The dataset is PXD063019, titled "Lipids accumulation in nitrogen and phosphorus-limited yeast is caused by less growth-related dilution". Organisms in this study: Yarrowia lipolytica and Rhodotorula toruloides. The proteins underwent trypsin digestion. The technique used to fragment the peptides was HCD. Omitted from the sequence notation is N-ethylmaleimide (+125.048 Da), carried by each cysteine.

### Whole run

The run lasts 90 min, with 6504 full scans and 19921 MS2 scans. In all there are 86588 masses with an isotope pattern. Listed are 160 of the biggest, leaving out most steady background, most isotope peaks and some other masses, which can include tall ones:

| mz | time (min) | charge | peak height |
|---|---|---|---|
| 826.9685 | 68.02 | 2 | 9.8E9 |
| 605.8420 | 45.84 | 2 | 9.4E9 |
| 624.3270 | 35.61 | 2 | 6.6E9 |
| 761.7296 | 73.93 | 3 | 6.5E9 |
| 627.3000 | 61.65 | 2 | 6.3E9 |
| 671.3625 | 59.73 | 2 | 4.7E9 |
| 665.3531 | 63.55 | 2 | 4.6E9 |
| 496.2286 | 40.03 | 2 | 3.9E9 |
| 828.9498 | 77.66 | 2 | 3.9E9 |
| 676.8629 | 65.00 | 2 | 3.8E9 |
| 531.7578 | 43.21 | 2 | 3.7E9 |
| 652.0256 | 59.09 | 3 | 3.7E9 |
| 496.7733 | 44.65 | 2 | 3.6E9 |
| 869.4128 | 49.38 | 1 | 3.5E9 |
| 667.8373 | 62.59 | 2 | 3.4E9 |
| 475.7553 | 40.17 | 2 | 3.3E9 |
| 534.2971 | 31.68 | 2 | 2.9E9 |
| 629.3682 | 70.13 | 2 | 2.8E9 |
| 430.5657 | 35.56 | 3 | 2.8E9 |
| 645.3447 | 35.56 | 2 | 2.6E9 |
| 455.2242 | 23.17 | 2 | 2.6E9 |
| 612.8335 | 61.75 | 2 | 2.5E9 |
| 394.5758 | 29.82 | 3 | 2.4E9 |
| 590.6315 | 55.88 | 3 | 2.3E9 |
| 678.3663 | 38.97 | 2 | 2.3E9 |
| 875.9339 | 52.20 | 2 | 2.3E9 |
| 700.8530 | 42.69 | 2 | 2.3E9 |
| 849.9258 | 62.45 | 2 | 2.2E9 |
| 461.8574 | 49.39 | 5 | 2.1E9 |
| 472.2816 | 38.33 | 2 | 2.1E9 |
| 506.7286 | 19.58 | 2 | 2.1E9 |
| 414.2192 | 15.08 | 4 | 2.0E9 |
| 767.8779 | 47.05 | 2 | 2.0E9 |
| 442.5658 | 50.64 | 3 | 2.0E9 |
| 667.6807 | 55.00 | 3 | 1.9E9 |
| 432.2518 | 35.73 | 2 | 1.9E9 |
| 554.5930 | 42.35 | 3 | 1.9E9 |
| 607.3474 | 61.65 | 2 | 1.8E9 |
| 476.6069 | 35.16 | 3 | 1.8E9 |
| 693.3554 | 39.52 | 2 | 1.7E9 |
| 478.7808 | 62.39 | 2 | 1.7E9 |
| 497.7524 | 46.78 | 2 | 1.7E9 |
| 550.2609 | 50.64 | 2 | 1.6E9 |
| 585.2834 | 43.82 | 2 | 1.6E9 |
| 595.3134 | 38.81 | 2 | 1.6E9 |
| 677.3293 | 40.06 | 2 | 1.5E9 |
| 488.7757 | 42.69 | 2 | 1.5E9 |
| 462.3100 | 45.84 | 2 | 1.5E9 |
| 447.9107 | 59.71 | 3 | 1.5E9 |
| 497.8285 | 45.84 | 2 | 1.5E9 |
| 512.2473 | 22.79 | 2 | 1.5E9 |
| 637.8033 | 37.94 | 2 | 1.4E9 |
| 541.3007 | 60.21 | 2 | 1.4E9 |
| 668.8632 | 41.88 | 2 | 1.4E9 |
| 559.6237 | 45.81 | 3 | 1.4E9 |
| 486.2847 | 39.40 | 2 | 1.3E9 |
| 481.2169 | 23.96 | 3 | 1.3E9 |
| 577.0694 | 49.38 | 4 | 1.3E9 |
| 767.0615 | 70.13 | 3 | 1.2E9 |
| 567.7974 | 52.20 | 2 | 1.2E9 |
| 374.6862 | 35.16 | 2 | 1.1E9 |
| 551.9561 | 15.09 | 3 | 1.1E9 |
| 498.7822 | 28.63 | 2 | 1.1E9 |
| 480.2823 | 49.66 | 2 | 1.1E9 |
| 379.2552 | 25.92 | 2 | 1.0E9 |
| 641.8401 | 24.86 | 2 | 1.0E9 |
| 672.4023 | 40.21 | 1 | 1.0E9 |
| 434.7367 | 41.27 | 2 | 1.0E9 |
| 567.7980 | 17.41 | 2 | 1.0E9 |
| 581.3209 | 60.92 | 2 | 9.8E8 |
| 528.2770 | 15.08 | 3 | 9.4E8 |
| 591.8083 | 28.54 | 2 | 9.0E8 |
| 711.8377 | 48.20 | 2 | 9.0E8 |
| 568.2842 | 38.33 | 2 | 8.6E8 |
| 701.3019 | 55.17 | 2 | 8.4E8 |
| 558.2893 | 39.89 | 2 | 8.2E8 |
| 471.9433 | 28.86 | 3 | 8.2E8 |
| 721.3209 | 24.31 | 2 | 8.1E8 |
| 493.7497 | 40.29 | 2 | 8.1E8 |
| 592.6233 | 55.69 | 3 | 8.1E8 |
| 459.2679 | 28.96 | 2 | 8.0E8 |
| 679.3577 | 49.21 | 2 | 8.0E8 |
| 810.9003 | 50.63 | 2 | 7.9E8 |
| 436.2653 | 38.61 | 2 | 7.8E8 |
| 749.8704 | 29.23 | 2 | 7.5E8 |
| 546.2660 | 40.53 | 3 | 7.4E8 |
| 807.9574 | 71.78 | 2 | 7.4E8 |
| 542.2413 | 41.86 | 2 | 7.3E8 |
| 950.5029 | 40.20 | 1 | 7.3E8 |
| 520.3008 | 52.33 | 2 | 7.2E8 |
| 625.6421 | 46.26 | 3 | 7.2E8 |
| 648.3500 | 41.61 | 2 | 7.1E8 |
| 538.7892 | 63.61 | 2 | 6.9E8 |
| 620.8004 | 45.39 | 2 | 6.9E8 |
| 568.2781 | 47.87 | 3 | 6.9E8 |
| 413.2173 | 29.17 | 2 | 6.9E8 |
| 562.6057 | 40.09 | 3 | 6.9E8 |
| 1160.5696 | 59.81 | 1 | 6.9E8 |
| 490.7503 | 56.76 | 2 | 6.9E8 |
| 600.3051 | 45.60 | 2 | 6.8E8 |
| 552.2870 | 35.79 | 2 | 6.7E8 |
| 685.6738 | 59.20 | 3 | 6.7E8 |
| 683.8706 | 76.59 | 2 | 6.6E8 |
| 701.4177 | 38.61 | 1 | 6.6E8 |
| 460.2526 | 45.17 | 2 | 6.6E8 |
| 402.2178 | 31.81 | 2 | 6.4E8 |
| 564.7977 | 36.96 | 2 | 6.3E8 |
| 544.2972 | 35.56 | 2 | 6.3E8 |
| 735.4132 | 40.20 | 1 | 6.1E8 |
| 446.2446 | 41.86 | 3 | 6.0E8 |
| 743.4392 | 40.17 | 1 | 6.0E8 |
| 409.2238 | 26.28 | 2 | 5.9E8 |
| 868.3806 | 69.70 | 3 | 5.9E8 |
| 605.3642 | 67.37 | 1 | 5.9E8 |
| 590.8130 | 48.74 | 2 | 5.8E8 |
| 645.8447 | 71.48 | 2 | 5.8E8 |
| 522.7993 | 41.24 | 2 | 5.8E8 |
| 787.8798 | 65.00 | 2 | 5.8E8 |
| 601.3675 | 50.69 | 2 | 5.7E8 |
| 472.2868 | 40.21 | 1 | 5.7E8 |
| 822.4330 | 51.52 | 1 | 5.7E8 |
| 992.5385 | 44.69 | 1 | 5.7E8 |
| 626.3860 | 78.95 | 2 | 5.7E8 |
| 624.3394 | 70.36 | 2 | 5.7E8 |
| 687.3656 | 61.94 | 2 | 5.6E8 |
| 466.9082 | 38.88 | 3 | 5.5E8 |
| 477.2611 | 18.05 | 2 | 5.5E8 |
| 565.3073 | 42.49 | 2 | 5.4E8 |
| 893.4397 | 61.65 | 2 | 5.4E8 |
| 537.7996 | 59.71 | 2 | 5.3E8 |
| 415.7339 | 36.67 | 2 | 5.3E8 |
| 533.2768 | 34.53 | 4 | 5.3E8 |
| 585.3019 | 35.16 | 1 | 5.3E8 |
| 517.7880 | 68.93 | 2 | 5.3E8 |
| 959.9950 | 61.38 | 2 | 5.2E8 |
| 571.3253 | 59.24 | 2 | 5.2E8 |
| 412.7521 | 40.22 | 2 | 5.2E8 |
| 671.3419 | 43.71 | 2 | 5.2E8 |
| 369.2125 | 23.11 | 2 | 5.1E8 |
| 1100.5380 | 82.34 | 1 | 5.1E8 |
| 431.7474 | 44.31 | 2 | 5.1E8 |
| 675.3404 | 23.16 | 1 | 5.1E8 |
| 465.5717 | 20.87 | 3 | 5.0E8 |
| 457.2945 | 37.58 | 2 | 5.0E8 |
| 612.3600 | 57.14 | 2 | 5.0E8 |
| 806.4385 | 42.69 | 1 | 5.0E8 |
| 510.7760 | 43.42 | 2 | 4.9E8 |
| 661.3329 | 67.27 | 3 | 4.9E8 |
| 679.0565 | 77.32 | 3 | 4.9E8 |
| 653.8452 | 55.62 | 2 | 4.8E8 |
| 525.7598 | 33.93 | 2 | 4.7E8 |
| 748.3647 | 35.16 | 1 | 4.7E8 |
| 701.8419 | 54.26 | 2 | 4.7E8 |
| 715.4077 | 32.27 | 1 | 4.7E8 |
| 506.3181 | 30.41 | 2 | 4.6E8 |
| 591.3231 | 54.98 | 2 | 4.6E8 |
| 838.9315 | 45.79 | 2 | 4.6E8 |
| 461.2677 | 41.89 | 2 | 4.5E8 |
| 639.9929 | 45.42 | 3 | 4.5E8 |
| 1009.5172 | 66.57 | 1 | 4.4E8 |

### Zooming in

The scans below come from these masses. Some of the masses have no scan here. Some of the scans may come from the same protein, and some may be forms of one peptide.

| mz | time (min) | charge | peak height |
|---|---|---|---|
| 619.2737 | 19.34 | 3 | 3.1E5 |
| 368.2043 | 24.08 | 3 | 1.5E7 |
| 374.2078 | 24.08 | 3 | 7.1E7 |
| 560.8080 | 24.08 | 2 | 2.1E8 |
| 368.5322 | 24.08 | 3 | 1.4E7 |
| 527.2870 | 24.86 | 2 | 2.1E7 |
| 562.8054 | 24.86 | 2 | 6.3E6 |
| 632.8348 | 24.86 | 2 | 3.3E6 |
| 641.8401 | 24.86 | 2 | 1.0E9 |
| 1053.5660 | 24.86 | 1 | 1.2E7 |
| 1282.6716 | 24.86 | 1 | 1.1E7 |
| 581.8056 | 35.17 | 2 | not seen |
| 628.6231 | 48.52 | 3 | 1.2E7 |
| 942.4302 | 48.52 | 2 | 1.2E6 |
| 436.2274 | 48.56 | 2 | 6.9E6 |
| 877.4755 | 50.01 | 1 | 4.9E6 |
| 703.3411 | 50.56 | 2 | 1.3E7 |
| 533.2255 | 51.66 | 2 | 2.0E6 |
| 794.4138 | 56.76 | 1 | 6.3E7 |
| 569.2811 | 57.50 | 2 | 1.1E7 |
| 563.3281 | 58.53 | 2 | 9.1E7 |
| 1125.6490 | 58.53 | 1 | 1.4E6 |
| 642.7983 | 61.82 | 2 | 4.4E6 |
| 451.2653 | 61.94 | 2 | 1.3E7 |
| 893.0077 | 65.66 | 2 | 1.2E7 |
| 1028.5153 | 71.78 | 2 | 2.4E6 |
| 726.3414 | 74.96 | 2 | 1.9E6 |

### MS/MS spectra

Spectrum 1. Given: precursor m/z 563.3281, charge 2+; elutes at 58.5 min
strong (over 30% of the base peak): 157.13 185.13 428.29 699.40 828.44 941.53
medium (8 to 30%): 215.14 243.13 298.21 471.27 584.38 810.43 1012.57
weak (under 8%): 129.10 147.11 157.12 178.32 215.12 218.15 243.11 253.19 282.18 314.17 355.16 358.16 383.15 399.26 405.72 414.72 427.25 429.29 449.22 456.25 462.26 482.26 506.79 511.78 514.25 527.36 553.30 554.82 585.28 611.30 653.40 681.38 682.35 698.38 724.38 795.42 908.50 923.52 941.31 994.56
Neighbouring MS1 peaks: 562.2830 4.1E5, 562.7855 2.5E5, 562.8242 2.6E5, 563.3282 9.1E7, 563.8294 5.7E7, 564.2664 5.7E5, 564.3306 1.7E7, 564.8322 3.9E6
Fragment ions: 147.11 -> y1 +K; 218.15 -> y2 +A; 428.29 -> y4 +PL; 527.36 -> y5 +V; 584.38 -> y6 +G; 699.40 -> y7 +N[+0.9840]; 828.44 -> y8 +E; 414.72 -> y8++; 941.53 -> y9 +L; 471.27 -> y9++; 1012.57 -> y10 +A; 506.79 -> y10++; 185.13 -> b2 +LA; 298.21 -> b3 +L; 427.25 -> b4 +E; 698.38 -> b7 +N[+0.9840]GV; 795.42 -> b8 +P; 908.50 -> b9 +L; 129.10 -> y1-H2O; 810.43 -> y8-H2O; 405.72 -> y8-H2O++; 923.52 -> y9-H2O; 462.26 -> y9-H2O++; 994.56 -> y10-H2O; 157.13 -> a2; 399.26 -> a4; 554.82 -> parent-NH3++; 215.14 -> int LE-CO; 243.13 -> int LE; 282.18 -> int PLA; 314.17 -> int ALE; 358.16 -> int LEN[+0.9840]
Possible sequences:
#1 LALEN[+0.9840]GVPLAK (99%)

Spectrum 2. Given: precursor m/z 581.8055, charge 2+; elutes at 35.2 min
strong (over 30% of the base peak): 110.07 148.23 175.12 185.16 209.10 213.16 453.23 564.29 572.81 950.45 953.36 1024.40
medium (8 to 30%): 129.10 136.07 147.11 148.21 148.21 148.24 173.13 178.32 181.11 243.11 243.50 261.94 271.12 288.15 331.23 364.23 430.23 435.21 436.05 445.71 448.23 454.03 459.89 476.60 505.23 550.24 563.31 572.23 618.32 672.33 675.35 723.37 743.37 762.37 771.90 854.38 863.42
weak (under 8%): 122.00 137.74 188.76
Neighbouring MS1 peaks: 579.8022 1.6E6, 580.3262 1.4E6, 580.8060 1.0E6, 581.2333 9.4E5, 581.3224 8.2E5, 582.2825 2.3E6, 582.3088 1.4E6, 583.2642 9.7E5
Fragment ions: 175.12 -> y1 +R; 505.23 -> y5; 618.32 -> y6 +L; 762.37 -> y8 +SG; 863.42 -> y9 +T; 950.45 -> y10 +S; 213.16 -> b2 +VL; 185.16 -> a2; 572.81 -> parent-H2O++
Possible sequences:
#1 VLSTSGLSAGDR (99%)

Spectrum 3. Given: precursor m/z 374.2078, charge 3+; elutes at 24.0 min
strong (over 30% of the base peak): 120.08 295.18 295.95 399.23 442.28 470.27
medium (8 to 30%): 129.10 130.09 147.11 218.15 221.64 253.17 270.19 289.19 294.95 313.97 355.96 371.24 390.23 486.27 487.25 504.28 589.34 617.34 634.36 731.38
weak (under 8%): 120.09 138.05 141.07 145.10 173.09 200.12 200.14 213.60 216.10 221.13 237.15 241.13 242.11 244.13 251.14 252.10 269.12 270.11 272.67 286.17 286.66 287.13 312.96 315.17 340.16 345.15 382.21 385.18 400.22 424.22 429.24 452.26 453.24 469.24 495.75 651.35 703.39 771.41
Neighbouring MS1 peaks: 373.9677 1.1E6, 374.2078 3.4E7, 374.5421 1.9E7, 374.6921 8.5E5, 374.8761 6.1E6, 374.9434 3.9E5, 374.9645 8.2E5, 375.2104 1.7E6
Fragment ions: 147.11 -> y1 +K; 218.15 -> y2 +A; 289.19 -> y3 +A; 145.10 -> y3++; 390.23 -> y4 +T; 504.28 -> y5 +N; 651.35 -> y6 +F; 270.19 -> b2 +LR; 399.23 -> b3 +E; 200.12 -> b3++; 470.27 -> b4 +A; 617.34 -> b5 +F; 731.38 -> b6 +N; 129.10 -> y1-H2O; 130.09 -> y1-NH3; 200.14 -> y2-H2O; 486.27 -> y5-H2O; 487.25 -> y5-NH3; 244.13 -> y5-NH3++; 495.75 -> y9-NH3++; 253.17 -> b2-NH3; 382.21 -> b3-NH3; 452.26 -> b4-H2O; 453.24 -> b4-NH3; 371.24 -> a3; 442.28 -> a4; 589.34 -> a5; 703.39 -> a6; 173.09 -> int TA; 216.10 -> int NT; 269.12 -> int NTA-H2O; 287.13 -> int NTA; 120.08 -> imm F
Possible sequences:
#1 LREAFNTAAK (99%)

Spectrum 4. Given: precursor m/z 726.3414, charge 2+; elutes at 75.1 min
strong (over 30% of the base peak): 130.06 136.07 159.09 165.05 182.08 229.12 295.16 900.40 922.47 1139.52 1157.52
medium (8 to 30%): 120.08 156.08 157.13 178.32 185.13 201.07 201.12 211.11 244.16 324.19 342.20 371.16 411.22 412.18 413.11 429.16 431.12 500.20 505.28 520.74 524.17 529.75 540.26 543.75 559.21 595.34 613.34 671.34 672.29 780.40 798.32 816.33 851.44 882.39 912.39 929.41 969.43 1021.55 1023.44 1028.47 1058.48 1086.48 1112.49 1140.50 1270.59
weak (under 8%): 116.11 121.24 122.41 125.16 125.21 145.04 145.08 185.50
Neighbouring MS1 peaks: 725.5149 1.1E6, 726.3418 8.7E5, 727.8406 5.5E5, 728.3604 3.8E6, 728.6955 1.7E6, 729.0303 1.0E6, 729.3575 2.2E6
Fragment ions: 182.08 -> y1 +Y; 295.16 -> y2 +L; 1023.44 -> y9; 229.12 -> b2 +EV; 342.20 -> b3 +L; 671.34 -> b7; 900.40 -> b9 +ND; 1086.48 -> b10 +W; 1157.52 -> b11 +A; 1270.59 -> b12 +L; 211.11 -> b2-H2O; 324.19 -> b3-H2O; 411.22 -> b4-H2O; 882.39 -> b9-H2O; 1139.52 -> b11-H2O; 1140.50 -> b11-NH3; 201.12 -> a2; 1058.48 -> a10; 157.13 -> int AL-CO; 185.13 -> int AL; 136.07 -> imm Y; 159.09 -> imm W
Possible sequences:
#1 EVLSGGQNDWALY (99%)

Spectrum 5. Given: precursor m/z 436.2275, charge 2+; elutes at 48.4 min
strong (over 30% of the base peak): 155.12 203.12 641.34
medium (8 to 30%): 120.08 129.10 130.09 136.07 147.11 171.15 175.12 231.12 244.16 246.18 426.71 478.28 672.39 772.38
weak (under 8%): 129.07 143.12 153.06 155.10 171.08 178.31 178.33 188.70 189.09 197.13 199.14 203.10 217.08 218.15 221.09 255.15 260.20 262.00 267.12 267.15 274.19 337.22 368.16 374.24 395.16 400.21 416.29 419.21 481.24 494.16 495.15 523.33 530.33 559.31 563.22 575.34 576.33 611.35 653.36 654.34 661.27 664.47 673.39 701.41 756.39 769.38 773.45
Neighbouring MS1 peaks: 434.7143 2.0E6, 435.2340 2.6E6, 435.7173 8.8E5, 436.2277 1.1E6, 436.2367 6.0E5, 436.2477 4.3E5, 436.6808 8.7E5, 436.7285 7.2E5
Fragment ions: 175.12 -> y1 +R; 274.19 -> y2 +V; 478.28 -> y4 +GF; 641.34 -> y5 +Y; 772.38 -> y6 +M; 231.12 -> b2 +VM; 203.12 -> a2; 221.09 -> int YG; 368.16 -> int YGF; 120.08 -> imm F; 136.07 -> imm Y
Possible sequences:
#1 VMYGFVR (70%)
#2 something unlisted (30%)

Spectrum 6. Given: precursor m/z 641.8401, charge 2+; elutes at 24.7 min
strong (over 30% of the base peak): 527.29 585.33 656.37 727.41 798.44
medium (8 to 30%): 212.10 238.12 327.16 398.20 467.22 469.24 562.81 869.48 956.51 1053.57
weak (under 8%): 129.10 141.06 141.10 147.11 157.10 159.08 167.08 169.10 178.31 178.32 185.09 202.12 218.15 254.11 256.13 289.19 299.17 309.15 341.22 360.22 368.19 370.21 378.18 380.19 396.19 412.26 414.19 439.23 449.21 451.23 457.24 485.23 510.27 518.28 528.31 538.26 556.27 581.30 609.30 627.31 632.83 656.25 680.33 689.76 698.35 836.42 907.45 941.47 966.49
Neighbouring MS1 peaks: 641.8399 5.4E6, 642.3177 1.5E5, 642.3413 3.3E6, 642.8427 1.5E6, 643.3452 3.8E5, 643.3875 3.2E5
Fragment ions: 147.11 -> y1 +K; 218.15 -> y2 +A; 289.19 -> y3 +A; 360.22 -> y4 +A; 528.31 -> y6 +PA; 585.33 -> y7 +G; 656.37 -> y8 +A; 727.41 -> y9 +A; 798.44 -> y10 +A; 869.48 -> y11 +A; 956.51 -> y12 +S; 1053.57 -> y13 +P; 527.29 -> y13++; 562.81 -> y14++ +A; 159.08 -> b2 +AS; 327.16 -> b4 +AP; 414.19 -> b5 +S; 485.23 -> b6 +A; 556.27 -> b7 +A; 627.31 -> b8 +A; 698.35 -> b9 +A; 129.10 -> y1-H2O; 518.28 -> y13-H2O++; 141.06 -> b2-H2O; 212.10 -> b3-H2O; 309.15 -> b4-H2O; 396.19 -> b5-H2O; 467.22 -> b6-H2O; 538.26 -> b7-H2O; 609.30 -> b8-H2O; 680.33 -> b9-H2O; 202.12 -> a3; 299.17 -> a4; 457.24 -> a6; 632.83 -> parent-H2O++; 141.10 -> int AP-CO; 157.10 -> int PS-CO; 167.08 -> int PS-H2O; 169.10 -> int AP; 185.09 -> int PS; 238.12 -> int SAP-H2O; 256.13 -> int SAP; 398.20 -> int PSAAA; 469.24 -> int PSAAAA
Possible sequences:
#1 ASAPSAAAAGPAAAAK (99%)

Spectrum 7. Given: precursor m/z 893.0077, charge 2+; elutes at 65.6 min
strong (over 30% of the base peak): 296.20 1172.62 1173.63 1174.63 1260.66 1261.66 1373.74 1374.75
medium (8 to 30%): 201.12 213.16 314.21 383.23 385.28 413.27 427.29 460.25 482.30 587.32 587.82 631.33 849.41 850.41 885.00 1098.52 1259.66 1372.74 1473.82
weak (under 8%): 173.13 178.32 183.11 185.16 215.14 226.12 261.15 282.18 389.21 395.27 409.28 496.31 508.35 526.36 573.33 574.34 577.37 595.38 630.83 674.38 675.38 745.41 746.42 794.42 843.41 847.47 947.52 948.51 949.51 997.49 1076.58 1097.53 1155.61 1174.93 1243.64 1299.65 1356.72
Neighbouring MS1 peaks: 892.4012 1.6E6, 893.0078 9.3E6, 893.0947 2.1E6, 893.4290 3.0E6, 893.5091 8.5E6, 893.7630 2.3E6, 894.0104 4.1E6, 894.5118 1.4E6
Fragment ions: 261.15 -> y2 +NK; 389.21 -> y3 +Q; 460.25 -> y4 +A; 573.33 -> y5 +L; 674.38 -> y6 +T; 745.41 -> y7 +A; 947.52 -> y9 +TT; 1172.62 -> y11 +PQ; 1259.66 -> y12 +S; 1372.74 -> y13 +L; 201.12 -> b2 +VT; 314.21 -> b3 +L; 413.27 -> b4 +V; 526.36 -> b5 +L; 1155.61 -> y11-NH3; 183.11 -> b2-H2O; 296.20 -> b3-H2O; 395.27 -> b4-H2O; 508.35 -> b5-H2O; 595.38 -> b6-H2O; 173.13 -> a2; 385.28 -> a4; 427.29 -> int TLVL
Possible sequences:
#1 VTLVLSPQTTATLAQNK (99%)

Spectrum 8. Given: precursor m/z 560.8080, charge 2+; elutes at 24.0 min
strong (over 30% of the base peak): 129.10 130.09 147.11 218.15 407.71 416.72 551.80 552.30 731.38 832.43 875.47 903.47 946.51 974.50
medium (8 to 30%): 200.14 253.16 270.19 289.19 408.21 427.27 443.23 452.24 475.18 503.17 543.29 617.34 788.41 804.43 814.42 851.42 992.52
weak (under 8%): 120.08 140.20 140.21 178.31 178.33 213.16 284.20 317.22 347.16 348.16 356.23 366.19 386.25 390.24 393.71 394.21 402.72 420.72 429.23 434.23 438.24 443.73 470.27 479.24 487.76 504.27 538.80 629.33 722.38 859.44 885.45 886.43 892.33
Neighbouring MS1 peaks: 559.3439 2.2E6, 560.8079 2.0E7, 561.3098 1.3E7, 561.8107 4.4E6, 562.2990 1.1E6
The same neutral mass as scan 3, at another charge and at about the same time. Recurring here: scan 3's b4, b5, b6, y1, y2, y3, y4 and y5.
Fragment ions: 147.11 -> y1 +K; 218.15 -> y2 +A; 289.19 -> y3 +A; 390.24 -> y4 +T; 504.27 -> y5 +N; 722.38 -> y7 +AF; 851.42 -> y8 +E; 270.19 -> b2 +LR; 470.27 -> b4 +EA; 617.34 -> b5 +F; 731.38 -> b6 +N; 366.19 -> b6++; 832.43 -> b7 +T; 416.72 -> b7++; 903.47 -> b8 +A; 452.24 -> b8++; 974.50 -> b9 +A; 487.76 -> b9++; 129.10 -> y1-H2O; 130.09 -> y1-NH3; 200.14 -> y2-H2O; 253.16 -> b2-NH3; 814.42 -> b7-H2O; 407.71 -> b7-H2O++; 408.21 -> b7-NH3++; 885.45 -> b8-H2O; 886.43 -> b8-NH3; 443.23 -> b8-H2O++; 443.73 -> b8-NH3++; 479.24 -> b9-NH3++; 804.43 -> a7; 875.47 -> a8; 946.51 -> a9; 551.80 -> parent-H2O++; 552.30 -> parent-NH3++; 120.08 -> imm F
Possible sequences:
#1 LREAFNTAAK (99%)

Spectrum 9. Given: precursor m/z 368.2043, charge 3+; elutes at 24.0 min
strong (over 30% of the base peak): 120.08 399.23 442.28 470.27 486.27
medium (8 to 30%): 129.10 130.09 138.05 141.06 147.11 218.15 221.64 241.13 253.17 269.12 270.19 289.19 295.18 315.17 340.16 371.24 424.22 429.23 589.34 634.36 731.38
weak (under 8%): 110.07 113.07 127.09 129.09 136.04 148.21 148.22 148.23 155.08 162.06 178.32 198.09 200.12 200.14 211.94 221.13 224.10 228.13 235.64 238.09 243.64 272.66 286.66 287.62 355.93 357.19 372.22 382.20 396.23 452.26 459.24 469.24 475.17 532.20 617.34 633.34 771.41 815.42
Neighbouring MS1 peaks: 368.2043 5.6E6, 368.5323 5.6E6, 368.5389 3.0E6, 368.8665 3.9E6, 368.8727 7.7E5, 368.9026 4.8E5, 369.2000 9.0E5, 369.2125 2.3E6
Compared with scan 8, this peptide measures about 18.01 Da lighter. The peaks in common include scan 8's b2, b4, b5, b6, y1, y2 and y3. Moved by the same mass: scan 8's y4 to 372.22, y5 to 486.27.
Fragment ions: 147.11 -> y1 +K; 218.15 -> y2 +A; 289.19 -> y3 +A; 372.22 -> y4 +T[-18.0106]; 486.27 -> y5 +N; 243.64 -> y5++; 633.34 -> y6 +F; 270.19 -> b2 +LR; 399.23 -> b3 +E; 200.12 -> b3++; 470.27 -> b4 +A; 235.64 -> b4++; 617.34 -> b5 +F; 731.38 -> b6 +N; 129.10 -> y1-H2O; 130.09 -> y1-NH3; 200.14 -> y2-H2O; 469.24 -> y5-NH3; 253.17 -> b2-NH3; 127.09 -> b2-NH3++; 382.20 -> b3-NH3; 452.26 -> b4-H2O; 357.19 -> b6-H2O++; 371.24 -> a3; 442.28 -> a4; 589.34 -> a5; 155.08 -> int T[-18.0106]A; 198.09 -> int NT[-18.0106]; 269.12 -> int NT[-18.0106]A; 340.16 -> int NT[-18.0106]AA; 120.08 -> imm F
Possible sequences:
#1 LREAFNT[-18.0106]AAK (90%)

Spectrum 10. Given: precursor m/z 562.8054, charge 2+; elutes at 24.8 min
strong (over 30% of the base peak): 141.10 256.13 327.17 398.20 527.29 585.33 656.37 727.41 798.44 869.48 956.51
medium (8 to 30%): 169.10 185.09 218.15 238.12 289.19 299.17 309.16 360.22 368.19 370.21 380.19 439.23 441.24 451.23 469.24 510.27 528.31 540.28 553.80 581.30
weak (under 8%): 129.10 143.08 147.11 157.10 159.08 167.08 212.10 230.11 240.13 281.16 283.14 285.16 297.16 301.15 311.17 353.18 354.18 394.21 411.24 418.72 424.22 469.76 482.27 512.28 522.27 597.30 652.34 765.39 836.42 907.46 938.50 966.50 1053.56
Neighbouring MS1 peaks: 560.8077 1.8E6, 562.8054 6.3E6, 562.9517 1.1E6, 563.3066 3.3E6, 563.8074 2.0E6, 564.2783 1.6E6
Compared with scan 6, the neutral mass is about 158.07 Da lighter. The two peak together, so the shorter may have broken off the longer in the ion source. The peaks in common include scan 6's y7, y8, y9, y10, y11, y12, y13 and y13++. Moved by the same mass: scan 6's b4 to 169.10 (b2 here), b5 to 256.13 (b3 here), b6 to 327.17 (b4 here), b7 to 398.20 (b5 here), b8 to 469.24 (b6 here).
Fragment ions: 147.11 -> y1 +K; 218.15 -> y2 +A; 289.19 -> y3 +A; 360.22 -> y4 +A; 528.31 -> y6 +PA; 585.33 -> y7 +G; 656.37 -> y8 +A; 727.41 -> y9 +A; 798.44 -> y10 +A; 869.48 -> y11 +A; 956.51 -> y12 +S; 1053.56 -> y13 +P; 527.29 -> y13++; 169.10 -> b2 +AP; 256.13 -> b3 +S; 327.17 -> b4 +A; 398.20 -> b5 +A; 469.24 -> b6 +A; 540.28 -> b7 +A; 597.30 -> b8 +G; 765.39 -> b10 +PA; 836.42 -> b11 +A; 907.46 -> b12 +A; 129.10 -> y1-H2O; 938.50 -> y12-H2O; 469.76 -> y12-H2O++; 238.12 -> b3-H2O; 309.16 -> b4-H2O; 380.19 -> b5-H2O; 451.23 -> b6-H2O; 522.27 -> b7-H2O; 141.10 -> a2; 299.17 -> a4; 370.21 -> a5; 441.24 -> a6; 512.28 -> a7; 553.80 -> parent-H2O++; 143.08 -> int AA; 157.10 -> int PS-CO; 159.08 -> int SA; 167.08 -> int PS-H2O; 185.09 -> int PS; 212.10 -> int SAA-H2O; 230.11 -> int SAA; 240.13 -> int PAA; 285.16 -> int AAAA; 297.16 -> int AAGP; 301.15 -> int SAAA; 311.17 -> int PAAA
Possible sequences:
#1 APSAAAAGPAAAAK (99%)

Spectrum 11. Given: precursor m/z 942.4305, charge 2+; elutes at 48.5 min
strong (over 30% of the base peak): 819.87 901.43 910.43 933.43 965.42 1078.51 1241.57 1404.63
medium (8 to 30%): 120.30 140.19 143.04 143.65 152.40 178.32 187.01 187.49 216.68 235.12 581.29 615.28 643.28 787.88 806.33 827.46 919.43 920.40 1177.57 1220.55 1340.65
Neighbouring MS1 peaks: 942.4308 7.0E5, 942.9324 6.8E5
Fragment ions: 965.42 -> y8; 1078.51 -> y9 +L; 1241.57 -> y10 +Y; 1404.63 -> y11 +Y; 819.87 -> y13++ +PH; 643.28 -> b6; 806.33 -> b7 +Y; 919.43 -> b8 +L; 1220.55 -> b11 +TAE; 901.43 -> y8-CH4SO; 1177.57 -> y10-CH4SO; 787.88 -> y13-CH4SO++; 615.28 -> a6; 910.43 -> parent-CH4SO++; 933.43 -> parent-H2O++; 235.12 -> int PH
Possible sequences:
#1 SGTPHYYLTAEINM[+15.9949]DR (90%)

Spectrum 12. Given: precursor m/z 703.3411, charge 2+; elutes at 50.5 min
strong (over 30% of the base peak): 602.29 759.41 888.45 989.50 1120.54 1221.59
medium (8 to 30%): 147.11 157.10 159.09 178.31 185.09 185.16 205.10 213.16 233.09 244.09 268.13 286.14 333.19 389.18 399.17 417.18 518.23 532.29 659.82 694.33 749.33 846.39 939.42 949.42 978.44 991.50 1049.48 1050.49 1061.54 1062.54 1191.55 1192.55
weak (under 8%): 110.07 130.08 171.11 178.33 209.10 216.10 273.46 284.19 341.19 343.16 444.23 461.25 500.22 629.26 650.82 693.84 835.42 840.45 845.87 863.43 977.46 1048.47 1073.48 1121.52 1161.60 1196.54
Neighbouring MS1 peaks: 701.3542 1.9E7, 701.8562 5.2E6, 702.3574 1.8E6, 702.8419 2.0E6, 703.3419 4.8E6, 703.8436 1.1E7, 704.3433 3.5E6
Fragment ions: 147.11 -> y1 +K; 333.19 -> y2 +W; 461.25 -> y3 +Q; 532.29 -> y4 +A; 759.41 -> y7 +GGI; 888.45 -> y8 +E; 989.50 -> y9 +T; 1120.54 -> y10 +M; 1221.59 -> y11 +T; 659.82 -> y12++ +P; 185.09 -> b2 +SP; 286.14 -> b3 +T; 417.18 -> b4 +M; 518.23 -> b5 +T; 1073.48 -> b11; 130.08 -> y1-NH3; 444.23 -> y3-NH3; 602.29 -> y11-H2O++; 650.82 -> y12-H2O++; 268.13 -> b3-H2O; 399.17 -> b4-H2O; 500.22 -> b5-H2O; 629.26 -> b6-H2O; 157.10 -> a2; 389.18 -> a4; 694.33 -> parent-H2O++; 171.11 -> int GI; 205.10 -> int TM-CO; 233.09 -> int TM; 244.09 -> int EGG; 159.09 -> imm W
Possible sequences:
#1 SPTMTEGGIAQWK (99%)

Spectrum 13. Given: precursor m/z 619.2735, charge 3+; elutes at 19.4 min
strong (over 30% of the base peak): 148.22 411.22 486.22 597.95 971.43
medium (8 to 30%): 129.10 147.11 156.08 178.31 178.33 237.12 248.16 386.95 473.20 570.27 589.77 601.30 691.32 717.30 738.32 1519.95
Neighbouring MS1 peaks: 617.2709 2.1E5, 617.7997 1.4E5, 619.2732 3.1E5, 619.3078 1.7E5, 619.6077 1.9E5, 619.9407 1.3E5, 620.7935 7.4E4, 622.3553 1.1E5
Fragment ions: no ion series assigned
Possible sequences: no reliable match

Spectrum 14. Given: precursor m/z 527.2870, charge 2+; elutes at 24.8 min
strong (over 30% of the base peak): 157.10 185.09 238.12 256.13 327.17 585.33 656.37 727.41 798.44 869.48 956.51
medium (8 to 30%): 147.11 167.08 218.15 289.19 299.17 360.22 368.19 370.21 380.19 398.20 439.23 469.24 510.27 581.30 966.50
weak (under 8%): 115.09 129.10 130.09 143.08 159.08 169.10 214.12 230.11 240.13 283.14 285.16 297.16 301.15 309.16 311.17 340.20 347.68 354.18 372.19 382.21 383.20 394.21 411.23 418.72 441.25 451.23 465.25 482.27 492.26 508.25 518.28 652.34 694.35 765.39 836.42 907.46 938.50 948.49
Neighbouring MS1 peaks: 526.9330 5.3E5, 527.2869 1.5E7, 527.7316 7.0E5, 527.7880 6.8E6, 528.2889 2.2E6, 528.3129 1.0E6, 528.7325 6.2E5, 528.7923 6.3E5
Relative to scan 10, the neutral mass is about 71.04 Da lighter. The two peak together, so the shorter may have broken off the longer in the ion source. Recurring here: scan 10's y3, y4, y7, y8, y9, y10, y11 and y12. Shifted by that mass: that scan's b3 to 185.09 (b2 here), b4 to 256.13 (b3 here), b5 to 327.17 (b4 here), b6 to 398.20 (b5 here), b7 to 469.24 (b6 here).
Fragment ions: 147.11 -> y1 +K; 218.15 -> y2 +A; 289.19 -> y3 +A; 360.22 -> y4 +A; 585.33 -> y7 +GPA; 656.37 -> y8 +A; 727.41 -> y9 +A; 798.44 -> y10 +A; 869.48 -> y11 +A; 956.51 -> y12 +S; 185.09 -> b2 +PS; 256.13 -> b3 +A; 327.17 -> b4 +A; 398.20 -> b5 +A; 469.24 -> b6 +A; 694.35 -> b9 +GPA; 765.39 -> b10 +A; 836.42 -> b11 +A; 907.46 -> b12 +A; 129.10 -> y1-H2O; 130.09 -> y1-NH3; 938.50 -> y12-H2O; 167.08 -> b2-H2O; 238.12 -> b3-H2O; 309.16 -> b4-H2O; 380.19 -> b5-H2O; 451.23 -> b6-H2O; 508.25 -> b7-H2O; 157.10 -> a2; 299.17 -> a4; 370.21 -> a5; 441.25 -> a6; 518.28 -> parent-H2O++; 115.09 -> int AA-CO; 143.08 -> int AA; 159.08 -> int SA; 169.10 -> int PA; 214.12 -> int AAA; 230.11 -> int SAA; 240.13 -> int PAA; 285.16 -> int AAAA; 297.16 -> int AAGP; 301.15 -> int SAAA; 311.17 -> int PAAA; 382.21 -> int PAAAA
Possible sequences:
#1 PSAAAAGPAAAAK (99%)

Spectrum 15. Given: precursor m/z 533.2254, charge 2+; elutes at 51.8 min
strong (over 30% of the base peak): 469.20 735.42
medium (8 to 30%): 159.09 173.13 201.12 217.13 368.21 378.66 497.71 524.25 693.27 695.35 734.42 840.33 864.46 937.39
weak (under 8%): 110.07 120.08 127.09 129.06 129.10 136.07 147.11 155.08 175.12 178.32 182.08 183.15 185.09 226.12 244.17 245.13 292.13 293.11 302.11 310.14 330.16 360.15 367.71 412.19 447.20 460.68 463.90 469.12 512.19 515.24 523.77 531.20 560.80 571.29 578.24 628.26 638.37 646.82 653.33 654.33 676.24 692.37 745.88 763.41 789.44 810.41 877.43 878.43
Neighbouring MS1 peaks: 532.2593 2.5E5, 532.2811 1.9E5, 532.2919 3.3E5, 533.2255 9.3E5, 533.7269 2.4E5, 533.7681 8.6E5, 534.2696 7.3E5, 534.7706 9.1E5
Fragment ions: 182.08 -> y1 +Y; 310.14 -> y2 +Q; 447.20 -> y3 +H; 578.24 -> y4 +M; 693.27 -> y5 +D; 840.33 -> y6 +F; 937.39 -> y7 +P; 469.20 -> y7++; 497.71 -> y8++ +G; 129.06 -> b2 +AG; 226.12 -> b3 +P; 378.66 -> b7++; 292.13 -> y2-H2O; 293.11 -> y2-NH3; 676.24 -> y5-NH3; 460.68 -> y7-NH3++; 127.09 -> int GP-CO; 155.08 -> int GP; 217.13 -> int PF-CO; 245.13 -> int PF; 360.15 -> int PFD; 512.19 -> int DMHQ; 531.20 -> int FDMH; 110.07 -> imm H; 120.08 -> imm F; 136.07 -> imm Y
Possible sequences:
#1 AGPFDMHQY (99%)

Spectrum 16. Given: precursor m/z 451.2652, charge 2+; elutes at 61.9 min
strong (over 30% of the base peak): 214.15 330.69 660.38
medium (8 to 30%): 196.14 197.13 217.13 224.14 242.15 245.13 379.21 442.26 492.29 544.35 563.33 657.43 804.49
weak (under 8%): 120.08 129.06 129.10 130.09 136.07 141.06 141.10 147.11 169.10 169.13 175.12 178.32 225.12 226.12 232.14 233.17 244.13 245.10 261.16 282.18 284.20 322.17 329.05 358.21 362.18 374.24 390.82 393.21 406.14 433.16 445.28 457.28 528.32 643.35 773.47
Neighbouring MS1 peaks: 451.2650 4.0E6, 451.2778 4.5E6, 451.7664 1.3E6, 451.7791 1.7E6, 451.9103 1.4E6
Fragment ions: 175.12 -> y1 +R; 232.14 -> y2 +G; 379.21 -> y3 +F; 492.29 -> y4 +I; 563.33 -> y5 +A; 660.38 -> y6 +P; 330.69 -> y6++; 773.47 -> y7 +L; 242.15 -> b2 +QL; 362.18 -> y3-NH3; 643.35 -> y6-NH3; 224.14 -> b2-H2O; 225.12 -> b2-NH3; 322.17 -> b3-NH3; 393.21 -> b4-NH3; 214.15 -> a2; 442.26 -> parent-H2O++; 141.10 -> int PA-CO; 169.10 -> int PA; 282.18 -> int LPA; 120.08 -> imm F
Possible sequences:
#1 QLPAIFGR (99%)

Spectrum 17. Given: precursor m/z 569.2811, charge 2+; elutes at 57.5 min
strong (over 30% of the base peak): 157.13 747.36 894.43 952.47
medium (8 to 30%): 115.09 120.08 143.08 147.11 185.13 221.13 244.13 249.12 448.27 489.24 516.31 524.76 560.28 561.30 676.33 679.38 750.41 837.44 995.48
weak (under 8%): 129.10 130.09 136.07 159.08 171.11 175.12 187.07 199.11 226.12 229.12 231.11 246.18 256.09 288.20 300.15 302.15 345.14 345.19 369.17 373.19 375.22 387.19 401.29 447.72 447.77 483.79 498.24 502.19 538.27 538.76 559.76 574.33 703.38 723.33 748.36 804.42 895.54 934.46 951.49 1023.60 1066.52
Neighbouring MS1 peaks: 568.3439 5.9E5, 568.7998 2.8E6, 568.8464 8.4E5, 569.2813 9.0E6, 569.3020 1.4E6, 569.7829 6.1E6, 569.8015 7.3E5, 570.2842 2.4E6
Fragment ions: 147.11 -> y1 +K; 574.33 -> y4 +WQI; 703.38 -> y5 +E; 804.42 -> y6 +T; 951.49 -> y7 +F; 187.07 -> b2 +GE; 129.10 -> y1-H2O; 130.09 -> y1-NH3; 934.46 -> y7-NH3; 159.08 -> a2; 560.28 -> parent-H2O++; 120.08 -> imm F
Possible sequences:
#1 GEFTEWQIK (85%)
#2 something unlisted (15%)

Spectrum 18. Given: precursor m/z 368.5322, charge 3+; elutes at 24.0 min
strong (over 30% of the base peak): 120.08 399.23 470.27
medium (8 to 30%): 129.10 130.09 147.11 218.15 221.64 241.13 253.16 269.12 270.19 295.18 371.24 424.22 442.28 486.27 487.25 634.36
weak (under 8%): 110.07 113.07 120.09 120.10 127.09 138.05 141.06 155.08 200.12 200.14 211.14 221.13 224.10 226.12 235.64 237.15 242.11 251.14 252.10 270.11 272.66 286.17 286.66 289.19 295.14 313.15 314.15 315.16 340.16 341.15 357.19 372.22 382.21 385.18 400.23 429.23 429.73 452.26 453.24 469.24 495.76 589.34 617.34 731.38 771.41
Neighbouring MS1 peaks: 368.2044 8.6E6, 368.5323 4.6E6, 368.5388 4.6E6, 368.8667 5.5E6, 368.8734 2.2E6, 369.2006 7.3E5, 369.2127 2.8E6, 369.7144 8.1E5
Compared with scan 8, this peptide measures about 17.03 Da lighter. Shared peaks include that scan's b2, b4, b5, y1, y2 and y3. Moved by the same mass: that scan's y5 to 487.25.
Fragment ions: 147.11 -> y1 +K; 218.15 -> y2 +A; 289.19 -> y3 +A; 487.25 -> y5 +N[-17.0265]T; 495.76 -> y9++; 270.19 -> b2 +LR; 399.23 -> b3 +E; 200.12 -> b3++; 470.27 -> b4 +A; 235.64 -> b4++; 617.34 -> b5 +F; 129.10 -> y1-H2O; 130.09 -> y1-NH3; 200.14 -> y2-H2O; 372.22 -> y4-H2O; 469.24 -> y5-H2O; 253.16 -> b2-NH3; 127.09 -> b2-NH3++; 382.21 -> b3-NH3; 452.26 -> b4-H2O; 453.24 -> b4-NH3; 371.24 -> a3; 442.28 -> a4; 589.34 -> a5; 252.10 -> int N[-17.0265]TA-H2O; 270.11 -> int N[-17.0265]TA; 341.15 -> int N[-17.0265]TAA; 357.19 -> int REA; 120.08 -> imm F
Possible sequences:
#1 LREAFN[-17.0265]TAAK (70%)
#2 something unlisted (30%)

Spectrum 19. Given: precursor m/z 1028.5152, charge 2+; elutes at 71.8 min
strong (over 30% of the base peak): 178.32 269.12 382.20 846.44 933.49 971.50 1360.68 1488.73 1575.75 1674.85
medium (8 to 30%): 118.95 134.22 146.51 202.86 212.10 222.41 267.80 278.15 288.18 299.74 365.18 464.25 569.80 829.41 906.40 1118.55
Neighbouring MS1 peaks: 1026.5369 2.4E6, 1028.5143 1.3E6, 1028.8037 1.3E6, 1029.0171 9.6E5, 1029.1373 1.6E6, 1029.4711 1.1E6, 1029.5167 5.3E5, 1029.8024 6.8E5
Fragment ions: 278.15 -> y2 +MK; 846.44 -> y7; 933.49 -> y8 +S; 1118.55 -> y10 +NA; 1360.68 -> y13 +GNA; 1488.73 -> y15 +GA; 1575.75 -> y16 +S; 1674.85 -> y17 +V; 971.50 -> y20++ +PGL; 212.10 -> b2 +NP; 269.12 -> b3 +G; 382.20 -> b4 +L; 829.41 -> y17-NH3++; 365.18 -> b4-NH3; 464.25 -> b5-NH3
Possible sequences:
#1 NPGLVSGAGNANASPWTLAMK (99%)

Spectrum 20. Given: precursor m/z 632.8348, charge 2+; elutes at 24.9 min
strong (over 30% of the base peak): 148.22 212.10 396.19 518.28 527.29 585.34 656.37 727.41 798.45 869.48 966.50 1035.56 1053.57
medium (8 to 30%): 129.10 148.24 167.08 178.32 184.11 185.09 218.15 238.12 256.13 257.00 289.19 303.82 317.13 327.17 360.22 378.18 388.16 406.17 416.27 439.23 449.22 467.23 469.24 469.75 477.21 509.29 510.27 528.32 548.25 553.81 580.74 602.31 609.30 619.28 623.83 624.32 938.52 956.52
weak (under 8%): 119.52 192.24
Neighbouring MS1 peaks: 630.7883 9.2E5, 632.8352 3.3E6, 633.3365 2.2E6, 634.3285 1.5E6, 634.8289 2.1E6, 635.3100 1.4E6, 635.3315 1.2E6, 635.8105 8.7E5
Against scan 6, the neutral mass is about 18.01 Da lighter. The peaks in common include that scan's y7, y8, y9, y10, y11, y12, y13 and y13++. Shifted by that mass: scan 6's b5 to 396.19, b6 to 467.23, b8 to 609.30.
Fragment ions: 218.15 -> y2 +AK; 289.19 -> y3 +A; 360.22 -> y4 +A; 528.32 -> y6 +PA; 585.34 -> y7 +G; 656.37 -> y8 +A; 727.41 -> y9 +A; 798.45 -> y10 +A; 869.48 -> y11 +A; 956.52 -> y12 +S; 1053.57 -> y13 +P; 527.29 -> y13++; 212.10 -> b3 +AS[-18.0106]A; 396.19 -> b5 +PS; 467.23 -> b6 +A; 609.30 -> b8 +AA; 129.10 -> y1-H2O; 469.75 -> y12-H2O++; 1035.56 -> y13-H2O; 518.28 -> y13-H2O++; 553.81 -> y14-H2O++; 378.18 -> b5-H2O; 449.22 -> b6-H2O; 184.11 -> a3; 439.23 -> a6; 623.83 -> parent-H2O++; 624.32 -> parent-NH3++; 167.08 -> int PS-H2O; 185.09 -> int PS; 238.12 -> int S[-18.0106]AP; 256.13 -> int APS; 327.17 -> int APSA; 469.24 -> int PSAAAA
Possible sequences:
#1 AS[-18.0106]APSAAAAGPAAAAK (75%)
#2 ASAPS[-18.0106]AAAAGPAAAAK (10%)
#3 something unlisted (15%)
Same sequence; the site is what is uncertain.

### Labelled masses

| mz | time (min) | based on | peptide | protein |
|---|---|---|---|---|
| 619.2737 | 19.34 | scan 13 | unknown | - |
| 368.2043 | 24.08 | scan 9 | LREAFNT[-18.0106]AAK | Acetyltransferase component of pyruvate dehydrogenase complex (A0A061B0V2) |
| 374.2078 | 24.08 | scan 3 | LREAFNTAAK | Acetyltransferase component of pyruvate dehydrogenase complex (A0A061B0V2) |
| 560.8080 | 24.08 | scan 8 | LREAFNTAAK | Acetyltransferase component of pyruvate dehydrogenase complex (A0A061B0V2) |
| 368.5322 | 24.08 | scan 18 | LREAFN[-17.0265]TAAK (uncertain) | Acetyltransferase component of pyruvate dehydrogenase complex (A0A061B0V2), if the peptide is right |
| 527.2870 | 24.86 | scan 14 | PSAAAAGPAAAAK | Acetyltransferase component of pyruvate dehydrogenase complex (A0A061B0V2) |
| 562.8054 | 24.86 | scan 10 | APSAAAAGPAAAAK | Acetyltransferase component of pyruvate dehydrogenase complex (A0A061B0V2) |
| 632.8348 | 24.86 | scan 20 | AS[-18.0106]APSAAAAGPAAAAK (site uncertain) | Acetyltransferase component of pyruvate dehydrogenase complex (A0A061B0V2) |
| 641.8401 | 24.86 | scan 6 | ASAPSAAAAGPAAAAK | Acetyltransferase component of pyruvate dehydrogenase complex (A0A061B0V2) |
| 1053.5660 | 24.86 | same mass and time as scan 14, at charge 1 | PSAAAAGPAAAAK | Acetyltransferase component of pyruvate dehydrogenase complex (A0A061B0V2) |
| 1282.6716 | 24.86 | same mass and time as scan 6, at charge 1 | ASAPSAAAAGPAAAAK | Acetyltransferase component of pyruvate dehydrogenase complex (A0A061B0V2) |
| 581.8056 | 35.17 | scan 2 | VLSTSGLSAGDR | Acyltransferase ChoActase/COT/CPT (A0A0K3CIB6) |
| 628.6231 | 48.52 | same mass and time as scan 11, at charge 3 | SGTPHYYLTAEINM[+15.9949]DR | Acetyltransferase component of pyruvate dehydrogenase complex (A0A061B0V2) |
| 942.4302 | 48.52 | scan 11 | SGTPHYYLTAEINM[+15.9949]DR | Acetyltransferase component of pyruvate dehydrogenase complex (A0A061B0V2) |
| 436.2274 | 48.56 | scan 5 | VMYGFVR (uncertain) | Actin binding protein (A0A2T0AFC2), if the peptide is right |
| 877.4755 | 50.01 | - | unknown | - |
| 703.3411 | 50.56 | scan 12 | SPTMTEGGIAQWK | Acetyltransferase component of pyruvate dehydrogenase complex (A0A061B0V2) |
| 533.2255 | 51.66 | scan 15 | AGPFDMHQY | Acyltransferase ChoActase/COT/CPT (A0A0K3CIB6) |
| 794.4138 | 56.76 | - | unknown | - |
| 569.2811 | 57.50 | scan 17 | GEFTEWQIK | Acyltransferase ChoActase/COT/CPT (A0A0K3CIB6) |
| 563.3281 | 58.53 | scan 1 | LALEN[+0.9840]GVPLAK | Acetyltransferase component of pyruvate dehydrogenase complex (A0A061B0V2) |
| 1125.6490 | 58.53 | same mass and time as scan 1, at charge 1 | LALEN[+0.9840]GVPLAK | Acetyltransferase component of pyruvate dehydrogenase complex (A0A061B0V2) |
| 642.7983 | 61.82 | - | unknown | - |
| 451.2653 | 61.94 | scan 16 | QLPAIFGR | Amino acid permease/ SLC12A domain-containing protein (A0A2T0ACK6) |
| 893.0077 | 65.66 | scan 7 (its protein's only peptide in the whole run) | VTLVLSPQTTATLAQNK | FGENESH: predicted gene_6.312 protein (A0A0K3CCP4) (rests on one peptide) |
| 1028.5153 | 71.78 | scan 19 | NPGLVSGAGNANASPWTLAMK | Amino acid permease/ SLC12A domain-containing protein (A0A2T0ACK6) |
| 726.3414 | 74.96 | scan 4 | EVLSGGQNDWALY | Actin binding protein (A0A2T0AFC2) |

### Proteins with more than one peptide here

- Scans 1, 3, 6, 8, 9, 10, 11, 12, 14 and 20: 7 peptides of Acetyltransferase component of pyruvate dehydrogenase complex (RHTO0S_08e01816g, A0A061B0V2). These scans cover residues 133-145, 281-291, 311-326, 358-373 and 377-386 of its 578 residues. Scan 18 may belong here too.
- Scans 2, 15 and 17: 3 peptides of Acyltransferase ChoActase/COT/CPT (FGENESH: predicted gene_8.83, A0A0K3CIB6). These scans cover residues 189-197, 225-233 and 619-630 of its 704 residues.
- Scans 16 and 19: 2 peptides of Amino acid permease/ SLC12A domain-containing protein (AAT19DRAFT_12758, A0A2T0ACK6). These scans cover residues 320-340 and 382-389 of its 563 residues.